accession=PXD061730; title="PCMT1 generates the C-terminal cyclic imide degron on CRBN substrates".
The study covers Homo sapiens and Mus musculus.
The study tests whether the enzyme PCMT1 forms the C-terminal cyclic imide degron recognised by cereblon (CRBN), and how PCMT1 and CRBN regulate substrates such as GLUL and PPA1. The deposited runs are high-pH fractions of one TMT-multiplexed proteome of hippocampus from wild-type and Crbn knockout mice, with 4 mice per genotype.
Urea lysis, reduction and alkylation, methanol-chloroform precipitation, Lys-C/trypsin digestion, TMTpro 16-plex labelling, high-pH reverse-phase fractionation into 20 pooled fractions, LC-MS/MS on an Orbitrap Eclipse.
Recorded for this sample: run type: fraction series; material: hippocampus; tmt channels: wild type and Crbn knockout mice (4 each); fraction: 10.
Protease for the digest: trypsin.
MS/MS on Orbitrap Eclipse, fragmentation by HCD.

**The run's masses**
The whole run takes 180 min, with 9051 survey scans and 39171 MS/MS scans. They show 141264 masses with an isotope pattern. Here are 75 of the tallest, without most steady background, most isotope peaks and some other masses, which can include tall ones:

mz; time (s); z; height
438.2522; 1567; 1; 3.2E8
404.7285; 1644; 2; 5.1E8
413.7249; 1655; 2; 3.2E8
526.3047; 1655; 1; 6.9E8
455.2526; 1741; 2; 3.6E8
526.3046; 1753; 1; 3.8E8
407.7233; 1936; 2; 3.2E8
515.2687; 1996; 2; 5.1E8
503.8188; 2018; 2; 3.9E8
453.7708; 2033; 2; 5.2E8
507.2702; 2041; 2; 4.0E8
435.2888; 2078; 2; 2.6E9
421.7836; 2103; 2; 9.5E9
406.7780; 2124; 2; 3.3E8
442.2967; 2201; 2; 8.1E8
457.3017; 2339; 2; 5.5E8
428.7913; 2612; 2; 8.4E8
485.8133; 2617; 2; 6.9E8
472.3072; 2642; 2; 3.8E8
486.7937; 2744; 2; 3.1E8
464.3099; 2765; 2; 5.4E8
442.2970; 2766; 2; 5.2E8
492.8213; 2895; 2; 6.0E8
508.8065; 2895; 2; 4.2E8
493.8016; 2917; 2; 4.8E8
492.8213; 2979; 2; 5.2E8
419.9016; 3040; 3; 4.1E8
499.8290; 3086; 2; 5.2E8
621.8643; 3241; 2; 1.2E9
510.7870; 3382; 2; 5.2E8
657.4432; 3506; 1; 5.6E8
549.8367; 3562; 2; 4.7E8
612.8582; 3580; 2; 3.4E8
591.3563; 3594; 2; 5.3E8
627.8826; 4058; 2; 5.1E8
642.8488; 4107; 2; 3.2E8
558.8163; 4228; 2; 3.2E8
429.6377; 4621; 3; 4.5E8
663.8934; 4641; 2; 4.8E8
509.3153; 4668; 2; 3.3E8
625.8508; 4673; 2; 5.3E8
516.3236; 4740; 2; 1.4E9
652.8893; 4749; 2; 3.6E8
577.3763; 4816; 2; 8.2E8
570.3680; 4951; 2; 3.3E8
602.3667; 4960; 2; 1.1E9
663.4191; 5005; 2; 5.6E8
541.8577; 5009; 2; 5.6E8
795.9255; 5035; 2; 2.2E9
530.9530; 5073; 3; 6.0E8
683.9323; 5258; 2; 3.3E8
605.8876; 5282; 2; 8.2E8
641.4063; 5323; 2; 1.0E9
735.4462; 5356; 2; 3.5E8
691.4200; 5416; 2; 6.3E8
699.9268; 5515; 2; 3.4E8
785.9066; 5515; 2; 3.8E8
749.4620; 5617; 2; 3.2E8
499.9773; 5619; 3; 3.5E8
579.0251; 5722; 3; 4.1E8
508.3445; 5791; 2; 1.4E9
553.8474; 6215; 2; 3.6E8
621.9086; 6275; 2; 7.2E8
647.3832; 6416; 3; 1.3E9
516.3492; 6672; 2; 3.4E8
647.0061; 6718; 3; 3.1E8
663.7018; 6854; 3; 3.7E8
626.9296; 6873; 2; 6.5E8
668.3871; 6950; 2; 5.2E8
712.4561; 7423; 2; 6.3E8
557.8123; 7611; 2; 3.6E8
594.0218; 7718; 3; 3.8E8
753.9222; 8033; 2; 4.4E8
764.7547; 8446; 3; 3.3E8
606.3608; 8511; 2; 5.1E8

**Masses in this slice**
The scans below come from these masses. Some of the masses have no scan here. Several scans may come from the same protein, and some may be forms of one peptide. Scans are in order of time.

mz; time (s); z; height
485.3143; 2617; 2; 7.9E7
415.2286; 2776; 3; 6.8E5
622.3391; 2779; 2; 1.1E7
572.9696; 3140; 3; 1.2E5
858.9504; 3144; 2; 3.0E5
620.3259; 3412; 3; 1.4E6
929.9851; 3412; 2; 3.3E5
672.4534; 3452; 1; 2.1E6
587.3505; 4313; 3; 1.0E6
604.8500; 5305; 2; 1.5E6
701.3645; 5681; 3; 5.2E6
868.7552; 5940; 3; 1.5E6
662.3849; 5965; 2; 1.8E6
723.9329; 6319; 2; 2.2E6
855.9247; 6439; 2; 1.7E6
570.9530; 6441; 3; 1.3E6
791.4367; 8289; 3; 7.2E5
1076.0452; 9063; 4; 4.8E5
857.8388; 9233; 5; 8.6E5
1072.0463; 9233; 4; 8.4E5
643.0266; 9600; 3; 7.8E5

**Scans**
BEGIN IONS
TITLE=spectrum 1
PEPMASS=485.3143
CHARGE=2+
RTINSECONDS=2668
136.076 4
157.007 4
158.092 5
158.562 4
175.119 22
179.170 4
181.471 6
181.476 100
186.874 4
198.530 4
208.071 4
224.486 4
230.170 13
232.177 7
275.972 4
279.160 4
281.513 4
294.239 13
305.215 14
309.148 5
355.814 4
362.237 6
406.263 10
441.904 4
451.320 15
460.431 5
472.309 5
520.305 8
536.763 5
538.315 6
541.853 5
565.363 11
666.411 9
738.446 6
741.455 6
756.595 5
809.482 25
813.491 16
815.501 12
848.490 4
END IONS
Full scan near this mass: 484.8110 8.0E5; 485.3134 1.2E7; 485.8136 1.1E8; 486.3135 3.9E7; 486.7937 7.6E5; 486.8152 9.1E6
Proposed peptide: no reliable match

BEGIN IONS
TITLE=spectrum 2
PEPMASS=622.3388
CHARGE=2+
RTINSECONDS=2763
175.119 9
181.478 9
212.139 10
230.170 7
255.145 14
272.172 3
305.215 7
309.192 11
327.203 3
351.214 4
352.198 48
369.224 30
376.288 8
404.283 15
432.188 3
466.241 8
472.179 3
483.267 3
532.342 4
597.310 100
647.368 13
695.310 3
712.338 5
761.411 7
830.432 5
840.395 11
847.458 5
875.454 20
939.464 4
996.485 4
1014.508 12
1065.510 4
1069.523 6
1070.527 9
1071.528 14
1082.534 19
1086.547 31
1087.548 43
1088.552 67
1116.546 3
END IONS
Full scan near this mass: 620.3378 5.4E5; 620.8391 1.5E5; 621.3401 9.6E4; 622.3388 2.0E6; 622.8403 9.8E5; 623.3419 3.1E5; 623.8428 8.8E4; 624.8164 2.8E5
Proposed peptide: [TMTpro]-VQDGGNPPR (0.99)
What each peak is:
175.119 → y1
255.145 → y2-17
272.172 → y2
305.215 → cleaved tag
351.214 → y3-18
352.198 → y3-17
369.224 → y3
376.288 → a1
404.283 → b1
466.241 → y4-17
483.267 → y4
532.342 → b2
597.310 → y6
647.368 → b3
695.310 → y7-17
712.338 → y7
761.411 → b5
840.395 → y8
847.458 → a6
875.454 → b6

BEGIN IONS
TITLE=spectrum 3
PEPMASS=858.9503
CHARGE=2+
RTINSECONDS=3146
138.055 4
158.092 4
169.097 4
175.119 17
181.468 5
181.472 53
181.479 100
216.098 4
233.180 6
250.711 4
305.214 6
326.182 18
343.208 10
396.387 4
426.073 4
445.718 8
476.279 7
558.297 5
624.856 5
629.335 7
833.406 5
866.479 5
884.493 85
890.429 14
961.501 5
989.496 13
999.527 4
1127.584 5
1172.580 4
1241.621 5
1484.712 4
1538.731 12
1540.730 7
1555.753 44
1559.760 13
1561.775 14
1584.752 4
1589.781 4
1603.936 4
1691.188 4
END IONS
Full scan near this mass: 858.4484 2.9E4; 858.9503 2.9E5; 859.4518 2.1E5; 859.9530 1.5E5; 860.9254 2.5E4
Proposed peptide: [TMTpro]-GNNQDGVVASQPAR (0.99)
What each peak is:
158.092 → y1-17
175.119 → y1
305.214 → cleaved tag
326.182 → y3-17
343.208 → y3
476.279 → b2
558.297 → y5
629.335 → y6
833.406 → b5
866.479 → y9-18
884.493 → y9
890.429 → b6
961.501 → a7
989.496 → b7
999.527 → y10
1127.584 → y11
1241.621 → y12

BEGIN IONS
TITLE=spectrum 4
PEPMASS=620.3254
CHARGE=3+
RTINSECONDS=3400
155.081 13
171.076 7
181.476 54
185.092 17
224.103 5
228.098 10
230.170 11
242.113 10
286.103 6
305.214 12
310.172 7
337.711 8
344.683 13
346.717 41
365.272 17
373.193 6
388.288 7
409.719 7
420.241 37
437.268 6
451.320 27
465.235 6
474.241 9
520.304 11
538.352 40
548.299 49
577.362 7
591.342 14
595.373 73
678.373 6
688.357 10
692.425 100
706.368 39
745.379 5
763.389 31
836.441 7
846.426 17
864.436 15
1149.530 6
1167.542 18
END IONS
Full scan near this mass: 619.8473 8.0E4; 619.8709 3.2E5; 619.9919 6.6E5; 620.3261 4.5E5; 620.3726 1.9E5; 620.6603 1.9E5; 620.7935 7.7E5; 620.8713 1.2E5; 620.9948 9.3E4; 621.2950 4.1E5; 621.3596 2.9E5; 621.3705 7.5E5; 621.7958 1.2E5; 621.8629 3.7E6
Proposed peptide: [TMTpro]-DQASGTTSDPGSK[TMTpro] (0.99)
What each peak is:
155.081 → int. PG
224.103 → int. PGS-18
242.113 → int. PGS
305.214 → cleaved tag
337.711 → y4-18(2+)
346.717 → y4(2+)
420.241 → b1
451.320 → y1
520.304 → a2
538.352 → y2
548.299 → b2
577.362 → y3-18
591.342 → a3
595.373 → y3
678.373 → a4
688.357 → b4-18
692.425 → y4
706.368 → b4
745.379 → b5-18
763.389 → b5
836.441 → a6
846.426 → b6-18
864.436 → b6
1149.530 → b9-18
1167.542 → b9

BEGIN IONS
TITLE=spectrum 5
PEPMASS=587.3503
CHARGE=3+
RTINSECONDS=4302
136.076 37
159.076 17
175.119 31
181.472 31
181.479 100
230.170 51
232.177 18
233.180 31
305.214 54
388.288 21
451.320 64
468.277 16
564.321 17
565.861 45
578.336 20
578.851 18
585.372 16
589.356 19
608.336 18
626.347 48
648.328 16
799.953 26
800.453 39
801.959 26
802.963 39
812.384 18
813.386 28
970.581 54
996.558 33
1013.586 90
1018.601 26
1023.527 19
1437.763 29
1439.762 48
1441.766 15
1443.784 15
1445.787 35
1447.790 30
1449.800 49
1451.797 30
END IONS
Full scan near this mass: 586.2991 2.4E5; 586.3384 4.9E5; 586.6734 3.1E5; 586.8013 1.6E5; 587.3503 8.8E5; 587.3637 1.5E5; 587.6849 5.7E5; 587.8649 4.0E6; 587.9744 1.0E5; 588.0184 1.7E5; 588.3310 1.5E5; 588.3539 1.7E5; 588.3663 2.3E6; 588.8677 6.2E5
Proposed peptide: [TMTpro]-K[TMTpro]QEGEEK[TMTpro] (0.35)
What each peak is:
305.214 → cleaved tag
451.320 → y1
1023.527 → y6

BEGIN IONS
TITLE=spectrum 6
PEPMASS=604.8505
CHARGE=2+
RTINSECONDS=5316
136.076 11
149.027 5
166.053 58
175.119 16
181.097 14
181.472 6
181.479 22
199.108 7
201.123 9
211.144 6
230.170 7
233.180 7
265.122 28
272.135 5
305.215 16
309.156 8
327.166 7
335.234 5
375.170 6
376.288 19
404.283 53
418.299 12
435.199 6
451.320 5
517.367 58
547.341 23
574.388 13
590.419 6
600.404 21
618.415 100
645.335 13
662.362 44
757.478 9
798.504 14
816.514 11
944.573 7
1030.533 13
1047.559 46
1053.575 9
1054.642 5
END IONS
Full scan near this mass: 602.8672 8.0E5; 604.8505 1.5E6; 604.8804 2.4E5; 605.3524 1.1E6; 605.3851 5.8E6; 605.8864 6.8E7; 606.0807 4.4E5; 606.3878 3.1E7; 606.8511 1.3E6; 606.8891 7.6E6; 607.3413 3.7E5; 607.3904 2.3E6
Proposed peptide: [TMTpro]-LEPLYNR (0.95)
What each peak is:
136.076 → imm(Y)
175.119 → y1
272.135 → y2-17
305.215 → cleaved tag
418.299 → b1
435.199 → y3-17
547.341 → b2
645.335 → y5-17
662.362 → y5
757.478 → b4

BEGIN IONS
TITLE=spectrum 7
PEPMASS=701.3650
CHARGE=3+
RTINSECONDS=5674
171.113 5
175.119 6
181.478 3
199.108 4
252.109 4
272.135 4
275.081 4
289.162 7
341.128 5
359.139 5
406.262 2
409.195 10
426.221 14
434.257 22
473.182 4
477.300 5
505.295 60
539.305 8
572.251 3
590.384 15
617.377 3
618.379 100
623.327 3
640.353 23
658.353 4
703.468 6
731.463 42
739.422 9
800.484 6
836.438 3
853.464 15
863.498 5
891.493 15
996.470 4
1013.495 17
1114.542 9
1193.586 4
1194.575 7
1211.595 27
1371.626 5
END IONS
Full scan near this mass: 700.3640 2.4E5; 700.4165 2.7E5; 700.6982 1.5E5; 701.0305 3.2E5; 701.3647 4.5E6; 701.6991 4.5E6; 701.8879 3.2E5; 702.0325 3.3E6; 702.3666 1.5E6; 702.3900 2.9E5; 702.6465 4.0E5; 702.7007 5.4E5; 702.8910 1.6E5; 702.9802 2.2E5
Proposed peptide: [TMTpro]-EALIC[Carbamidomethyl]PTC[Carbamidomethyl]NVTIHNR (0.99)
What each peak is:
171.113 → int. PT-28
175.119 → y1
199.108 → int. PT
252.109 → int. HN
272.135 → y2-17
275.081 → int. C[Carbamidomethyl]N
289.162 → y2
341.128 → int. C[Carbamidomethyl]PT-18
359.139 → int. C[Carbamidomethyl]PT
406.262 → a1
409.195 → y3-17
426.221 → y3
434.257 → b1
473.182 → int. PTC[Carbamidomethyl]N
477.300 → a2
505.295 → b2
539.305 → y4
572.251 → int. PTC[Carbamidomethyl]NV
590.384 → a3
618.379 → b3
623.327 → y5-17
640.353 → y5
703.468 → a4
731.463 → b4
739.422 → y6
836.438 → y7-17
853.464 → y7
863.498 → a5
891.493 → b5
996.470 → y8-17
1013.495 → y8
1114.542 → y9
1193.586 → y10-18
1194.575 → y10-17
1211.595 → y10
1371.626 → y11

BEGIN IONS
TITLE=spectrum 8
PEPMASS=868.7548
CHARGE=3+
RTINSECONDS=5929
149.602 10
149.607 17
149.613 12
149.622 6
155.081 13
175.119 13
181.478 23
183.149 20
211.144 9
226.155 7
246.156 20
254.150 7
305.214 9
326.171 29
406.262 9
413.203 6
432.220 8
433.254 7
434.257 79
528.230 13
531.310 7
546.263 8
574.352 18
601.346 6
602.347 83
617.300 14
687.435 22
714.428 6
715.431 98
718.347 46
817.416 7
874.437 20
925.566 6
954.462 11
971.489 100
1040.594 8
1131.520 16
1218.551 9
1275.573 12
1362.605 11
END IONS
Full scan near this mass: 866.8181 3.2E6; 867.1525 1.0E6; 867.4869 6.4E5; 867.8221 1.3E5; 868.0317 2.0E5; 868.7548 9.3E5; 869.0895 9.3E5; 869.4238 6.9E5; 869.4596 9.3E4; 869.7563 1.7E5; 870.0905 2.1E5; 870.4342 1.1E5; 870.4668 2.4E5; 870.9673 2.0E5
Proposed peptide: [TMTpro]-EPALPLDSDSGSC[Carbamidomethyl]PGVTANGEAR (0.99)
What each peak is:
155.081 → int. PG
175.119 → y1
183.149 → int. LP-28
211.144 → int. LP
246.156 → y2
254.150 → int. PGV
305.214 → cleaved tag
326.171 → int. PLD
406.262 → a1
413.203 → int. PLDS
432.220 → y4
434.257 → b1
528.230 → int. PLDSD
531.310 → b2
546.263 → y5
574.352 → a3
602.347 → b3
617.300 → y6
687.435 → a4
715.431 → b4
718.347 → y7
817.416 → y8
874.437 → y9
925.566 → b6
954.462 → y10-17
971.489 → y10
1040.594 → b7
1131.520 → y11
1218.551 → y12
1275.573 → y13
1362.605 → y14

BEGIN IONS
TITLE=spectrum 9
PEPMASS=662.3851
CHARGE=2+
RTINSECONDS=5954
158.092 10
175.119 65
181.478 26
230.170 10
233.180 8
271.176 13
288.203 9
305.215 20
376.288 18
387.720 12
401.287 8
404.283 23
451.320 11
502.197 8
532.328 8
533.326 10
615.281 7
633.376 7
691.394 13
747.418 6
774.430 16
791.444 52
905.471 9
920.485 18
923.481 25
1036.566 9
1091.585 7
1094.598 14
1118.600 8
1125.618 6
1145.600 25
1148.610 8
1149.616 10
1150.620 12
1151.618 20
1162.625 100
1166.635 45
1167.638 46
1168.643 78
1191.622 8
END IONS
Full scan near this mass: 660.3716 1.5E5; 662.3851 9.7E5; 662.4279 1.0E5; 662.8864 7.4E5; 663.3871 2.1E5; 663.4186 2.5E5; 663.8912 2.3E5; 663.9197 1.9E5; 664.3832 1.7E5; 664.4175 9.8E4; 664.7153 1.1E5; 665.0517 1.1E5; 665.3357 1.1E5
Proposed peptide: [TMTpro]-VEGTTMLIR (0.99)
What each peak is:
158.092 → y1-17
175.119 → y1
271.176 → y2-17
288.203 → y2
305.215 → cleaved tag
376.288 → a1
401.287 → y3
404.283 → b1
532.328 → y4
533.326 → b2
633.376 → y5
691.394 → b4
774.430 → b5-18
791.444 → y7
905.471 → b6-18
920.485 → y8
923.481 → b6
1036.566 → b7

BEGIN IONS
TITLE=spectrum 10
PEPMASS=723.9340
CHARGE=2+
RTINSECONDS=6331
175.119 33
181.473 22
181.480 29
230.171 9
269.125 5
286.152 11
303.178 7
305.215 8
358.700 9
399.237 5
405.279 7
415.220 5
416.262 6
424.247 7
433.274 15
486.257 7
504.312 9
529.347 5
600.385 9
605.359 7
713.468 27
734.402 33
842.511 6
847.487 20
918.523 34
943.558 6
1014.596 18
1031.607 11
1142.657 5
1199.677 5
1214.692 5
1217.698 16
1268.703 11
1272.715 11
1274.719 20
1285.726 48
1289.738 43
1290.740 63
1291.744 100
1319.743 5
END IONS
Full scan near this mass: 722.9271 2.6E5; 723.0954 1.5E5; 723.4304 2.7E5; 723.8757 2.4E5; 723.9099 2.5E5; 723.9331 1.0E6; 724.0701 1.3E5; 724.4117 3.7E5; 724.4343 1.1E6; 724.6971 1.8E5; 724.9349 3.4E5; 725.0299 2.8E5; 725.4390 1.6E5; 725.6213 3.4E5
Proposed peptide: [TMTpro]-QATELALLQR (0.99)
What each peak is:
175.119 → y1
286.152 → y2-17
303.178 → y2
305.215 → cleaved tag
399.237 → y3-17
405.279 → a1
415.220 → int. ATEL
416.262 → y3
433.274 → b1
504.312 → b2
529.347 → y4
600.385 → y5
605.359 → b3
713.468 → y6
734.402 → b4
842.511 → y7
847.487 → b5
918.523 → b6
943.558 → y8
1014.596 → y9
1031.607 → b7

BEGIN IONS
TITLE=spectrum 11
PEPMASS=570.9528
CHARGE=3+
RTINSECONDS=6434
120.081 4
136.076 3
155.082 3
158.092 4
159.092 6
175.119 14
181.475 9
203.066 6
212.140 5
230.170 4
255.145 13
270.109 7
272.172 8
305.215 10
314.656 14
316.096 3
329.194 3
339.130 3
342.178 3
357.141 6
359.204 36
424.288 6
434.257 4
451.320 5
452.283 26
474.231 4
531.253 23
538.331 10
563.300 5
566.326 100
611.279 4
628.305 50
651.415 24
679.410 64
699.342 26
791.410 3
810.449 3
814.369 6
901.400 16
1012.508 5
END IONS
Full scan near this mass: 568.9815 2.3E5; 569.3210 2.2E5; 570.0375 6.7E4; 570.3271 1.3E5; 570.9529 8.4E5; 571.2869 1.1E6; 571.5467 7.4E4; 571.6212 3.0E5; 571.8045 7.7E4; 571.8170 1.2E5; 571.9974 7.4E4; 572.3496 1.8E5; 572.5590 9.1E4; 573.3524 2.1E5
Proposed peptide: [TMTpro]-FNLMSDAPGDSPR (0.99)
What each peak is:
120.081 → imm(F)
155.082 → int. PG
158.092 → y1-17
175.119 → y1
203.066 → int. SD
255.145 → y2-17
270.109 → int. PGD
272.172 → y2
305.215 → cleaved tag
314.656 → y6(2+)
342.178 → y3-17
357.141 → int. PGDS
359.204 → y3
424.288 → a1
452.283 → b1
474.231 → y4
531.253 → y5
538.331 → a2
566.326 → b2
611.279 → y6-17
628.305 → y6
651.415 → a3
679.410 → b3
699.342 → y7
810.449 → b4
814.369 → y8
901.400 → y9
1012.508 → b6

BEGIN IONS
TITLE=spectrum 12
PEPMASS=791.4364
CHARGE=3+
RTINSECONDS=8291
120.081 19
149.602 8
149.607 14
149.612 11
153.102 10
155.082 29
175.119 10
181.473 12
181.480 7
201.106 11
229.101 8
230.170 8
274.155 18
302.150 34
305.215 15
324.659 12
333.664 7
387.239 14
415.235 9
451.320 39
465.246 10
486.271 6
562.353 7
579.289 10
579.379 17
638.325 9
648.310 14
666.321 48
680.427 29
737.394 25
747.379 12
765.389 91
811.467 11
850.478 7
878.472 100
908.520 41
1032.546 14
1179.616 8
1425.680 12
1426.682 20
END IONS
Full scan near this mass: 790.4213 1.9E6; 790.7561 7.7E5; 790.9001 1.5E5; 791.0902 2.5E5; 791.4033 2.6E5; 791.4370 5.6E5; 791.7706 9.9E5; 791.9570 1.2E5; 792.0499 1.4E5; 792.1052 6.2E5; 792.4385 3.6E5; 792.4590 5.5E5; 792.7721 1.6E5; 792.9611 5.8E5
Proposed peptide: [TMTpro]-C[Carbamidomethyl]NSVLPGFIATPMTQK[TMTpro] (0.99)
What each peak is:
120.081 → imm(F)
155.082 → int. PG
201.106 → int. PM-28
229.101 → int. PM
302.150 → int. PGF
305.215 → cleaved tag
415.235 → int. LPGF
451.320 → y1
465.246 → b1
486.271 → int. PGFIA
562.353 → y2-17
579.289 → b2
579.379 → y2
638.325 → a3
648.310 → b3-18
666.321 → b3
680.427 → y3
737.394 → a4
747.379 → b4-18
765.389 → b4
811.467 → y4
850.478 → a5
878.472 → b5
908.520 → y5
1032.546 → b7
1179.616 → b8

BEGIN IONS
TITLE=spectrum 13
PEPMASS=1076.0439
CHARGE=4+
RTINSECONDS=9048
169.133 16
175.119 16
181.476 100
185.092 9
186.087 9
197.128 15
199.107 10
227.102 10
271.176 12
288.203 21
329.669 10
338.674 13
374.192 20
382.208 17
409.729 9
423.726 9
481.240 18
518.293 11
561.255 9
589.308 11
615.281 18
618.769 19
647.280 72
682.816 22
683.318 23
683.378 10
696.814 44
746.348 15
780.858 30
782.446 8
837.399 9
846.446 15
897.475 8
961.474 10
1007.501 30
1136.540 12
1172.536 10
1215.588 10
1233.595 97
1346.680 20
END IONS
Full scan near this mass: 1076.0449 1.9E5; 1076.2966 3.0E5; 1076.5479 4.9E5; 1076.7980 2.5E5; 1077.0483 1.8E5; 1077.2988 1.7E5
Proposed peptide: [TMTpro]-M[Oxidation]HSAVDC[Carbamidomethyl]N[Deamidated]GVVSLVGGPSALTSPVGQLLPEGTTTETEIR (0.85)
What each peak is:
169.133 → int. PV-28
175.119 → y1
185.092 → int. PS
186.087 → int. GQ
197.128 → int. PV
199.107 → int. PE-28
227.102 → int. PE
271.176 → y2-17
288.203 → y2
329.669 → b3-18(2+)
338.674 → b3(2+)
374.192 → b4(2+)
382.208 → int. PVGQ
423.726 → b5(2+)
481.240 → b6(2+)
518.293 → y4
561.255 → b7(2+)
589.308 → b2
618.769 → b8(2+)
647.280 → b9(2+)
683.378 → b4-64
696.814 → b10(2+)
746.348 → b11(2+)
780.858 → b12-18(2+)
782.446 → b5-64
837.399 → b13-18(2+)
846.446 → b5
897.475 → b6-64
961.474 → b6
1007.501 → y9
1136.540 → y10
1172.536 → b8-64
1215.588 → y11-18
1233.595 → y11
1346.680 → y12

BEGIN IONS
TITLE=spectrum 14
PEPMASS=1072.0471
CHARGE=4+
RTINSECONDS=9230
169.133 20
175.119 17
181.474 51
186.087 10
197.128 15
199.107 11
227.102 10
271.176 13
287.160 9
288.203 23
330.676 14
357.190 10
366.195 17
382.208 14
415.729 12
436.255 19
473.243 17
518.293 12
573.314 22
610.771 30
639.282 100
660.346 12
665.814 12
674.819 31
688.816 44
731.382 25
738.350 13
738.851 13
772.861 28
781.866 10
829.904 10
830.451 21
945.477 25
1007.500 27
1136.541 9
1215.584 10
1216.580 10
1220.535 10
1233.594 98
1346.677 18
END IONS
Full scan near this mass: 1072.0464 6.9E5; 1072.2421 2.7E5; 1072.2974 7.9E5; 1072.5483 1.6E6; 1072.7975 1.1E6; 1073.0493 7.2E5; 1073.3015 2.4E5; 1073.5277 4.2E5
Compared with scan 13, the neutral mass is about 15.99 Da lighter. Shared peaks include scan 13's y1, y2, y4, y9, y10, y11 and y12. Shifted by that mass, divided by the ion's charge: scan 13's b2 to 573.314, b3(2+) to 330.676, b4(2+) to 366.195, b5 to 830.451, b5(2+) to 415.729.
Proposed peptide: [TMTpro]-MHSAVDC[Carbamidomethyl]N[Deamidated]GVVSLVGGPSALTSPVGQLLPEGTTTETEIR (0.90)
What each peak is:
169.133 → int. PV-28
175.119 → y1
186.087 → int. GQ
197.128 → int. PV
199.107 → int. PE-28
227.102 → int. PE
271.176 → y2-17
287.160 → b2(2+)
288.203 → y2
330.676 → b3(2+)
357.190 → b4-18(2+)
366.195 → b4(2+)
382.208 → int. PVGQ
415.729 → b5(2+)
436.255 → b1
473.243 → b6(2+)
518.293 → y4
573.314 → b2
610.771 → b8(2+)
639.282 → b9(2+)
660.346 → b3
688.816 → b10(2+)
731.382 → b4
738.350 → b11(2+)
738.851 → b11(2+) isotope
772.861 → b12-18(2+)
781.866 → b12(2+)
830.451 → b5
945.477 → b6
1007.500 → y9
1136.541 → y10
1215.584 → y11-18
1216.580 → y11-18 isotope
1220.535 → b8
1233.594 → y11
1346.677 → y12

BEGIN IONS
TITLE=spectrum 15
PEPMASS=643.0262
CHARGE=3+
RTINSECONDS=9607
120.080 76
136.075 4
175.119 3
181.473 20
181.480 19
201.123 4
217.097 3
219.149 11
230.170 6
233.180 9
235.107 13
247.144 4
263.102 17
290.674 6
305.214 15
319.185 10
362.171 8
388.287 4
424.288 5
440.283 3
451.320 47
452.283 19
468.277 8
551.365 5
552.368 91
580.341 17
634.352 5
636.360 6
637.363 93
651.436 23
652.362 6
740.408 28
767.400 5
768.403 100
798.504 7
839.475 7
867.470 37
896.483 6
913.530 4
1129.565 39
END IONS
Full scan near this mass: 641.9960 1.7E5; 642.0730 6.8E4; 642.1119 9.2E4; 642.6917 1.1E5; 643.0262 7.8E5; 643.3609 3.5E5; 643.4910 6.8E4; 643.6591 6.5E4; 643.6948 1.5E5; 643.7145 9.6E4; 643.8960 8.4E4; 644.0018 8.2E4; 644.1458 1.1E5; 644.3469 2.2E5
Proposed peptide: [TMTpro]-FQGMVFDFVTK[TMTpro] (0.99)
What each peak is:
120.080 → imm(F)
201.123 → int. VT
219.149 → int. VF-28
235.107 → int. FD-28
247.144 → int. VF
263.102 → int. FD
305.214 → cleaved tag
362.171 → int. VFD
424.288 → a1
451.320 → y1
452.283 → b1
552.368 → y2
580.341 → b2
637.363 → b3
651.436 → y3
740.408 → a4
768.403 → b4
798.504 → y4
839.475 → a5
867.470 → b5
913.530 → y5
1129.565 → b7

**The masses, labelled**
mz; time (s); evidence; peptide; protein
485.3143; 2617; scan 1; no label; -
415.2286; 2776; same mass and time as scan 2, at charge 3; [TMTpro]-VQDGGNPPR; Pcdh1
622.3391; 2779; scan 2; [TMTpro]-VQDGGNPPR; Pcdh1
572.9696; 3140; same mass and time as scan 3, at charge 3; [TMTpro]-GNNQDGVVASQPAR; Snap25
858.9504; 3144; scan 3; [TMTpro]-GNNQDGVVASQPAR; Snap25
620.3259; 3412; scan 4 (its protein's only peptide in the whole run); [TMTpro]-DQASGTTSDPGSK[TMTpro]; Pitpnm2 (rests on one peptide)
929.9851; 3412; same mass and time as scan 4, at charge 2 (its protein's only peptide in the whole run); [TMTpro]-DQASGTTSDPGSK[TMTpro]; Pitpnm2 (rests on one peptide)
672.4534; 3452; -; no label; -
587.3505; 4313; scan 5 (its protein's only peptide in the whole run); [TMTpro]-K[TMTpro]QEGEEK[TMTpro] (only a guess); MAP7D2, if the peptide is right (rests on one peptide)
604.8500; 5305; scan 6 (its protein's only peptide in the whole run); [TMTpro]-LEPLYNR; Dhx8 (rests on one peptide)
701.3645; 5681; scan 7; [TMTpro]-EALIC[Carbamidomethyl]PTC[Carbamidomethyl]NVTIHNR; Arhgef2
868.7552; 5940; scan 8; [TMTpro]-EPALPLDSDSGSC[Carbamidomethyl]PGVTANGEAR; Arhgef2
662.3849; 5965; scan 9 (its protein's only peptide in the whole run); [TMTpro]-VEGTTMLIR; Iba57 (rests on one peptide)
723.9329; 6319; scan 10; [TMTpro]-QATELALLQR; Arhgef2
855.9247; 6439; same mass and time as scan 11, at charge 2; [TMTpro]-FNLMSDAPGDSPR; Pcdh1
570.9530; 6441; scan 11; [TMTpro]-FNLMSDAPGDSPR; Pcdh1
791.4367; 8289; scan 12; [TMTpro]-C[Carbamidomethyl]NSVLPGFIATPMTQK[TMTpro]; Hsd17b8
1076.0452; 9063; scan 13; [TMTpro]-M[Oxidation]HSAVDC[Carbamidomethyl]N[Deamidated]GVVSLVGGPSALTSPVGQLLPEGTTTETEIR; Scn2a
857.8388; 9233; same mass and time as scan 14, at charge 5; [TMTpro]-MHSAVDC[Carbamidomethyl]N[Deamidated]GVVSLVGGPSALTSPVGQLLPEGTTTETEIR; Scn2a
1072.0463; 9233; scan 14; [TMTpro]-MHSAVDC[Carbamidomethyl]N[Deamidated]GVVSLVGGPSALTSPVGQLLPEGTTTETEIR; Scn2a
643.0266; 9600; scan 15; [TMTpro]-FQGMVFDFVTK[TMTpro]; Scn2a

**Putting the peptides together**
- Scans 2 and 11: 2 peptides of Protocadherin 1 (Pcdh1, Q8CFX3). These scans cover residues 230-238 and 917-929 of its 1038 residues.
- Scans 7, 8 and 10: 3 peptides of Rho guanine nucleotide exchange factor 2 (Arhgef2, Q60875). These scans cover residues 64-78, 683-705 and 799-808 of its 985 residues.
- Scans 13, 14 and 15: 2 peptides of Sodium channel protein type 2 subunit alpha (Scn2a, B1AWN6). These scans cover residues 644-682 and 1521-1531 of its 2006 residues.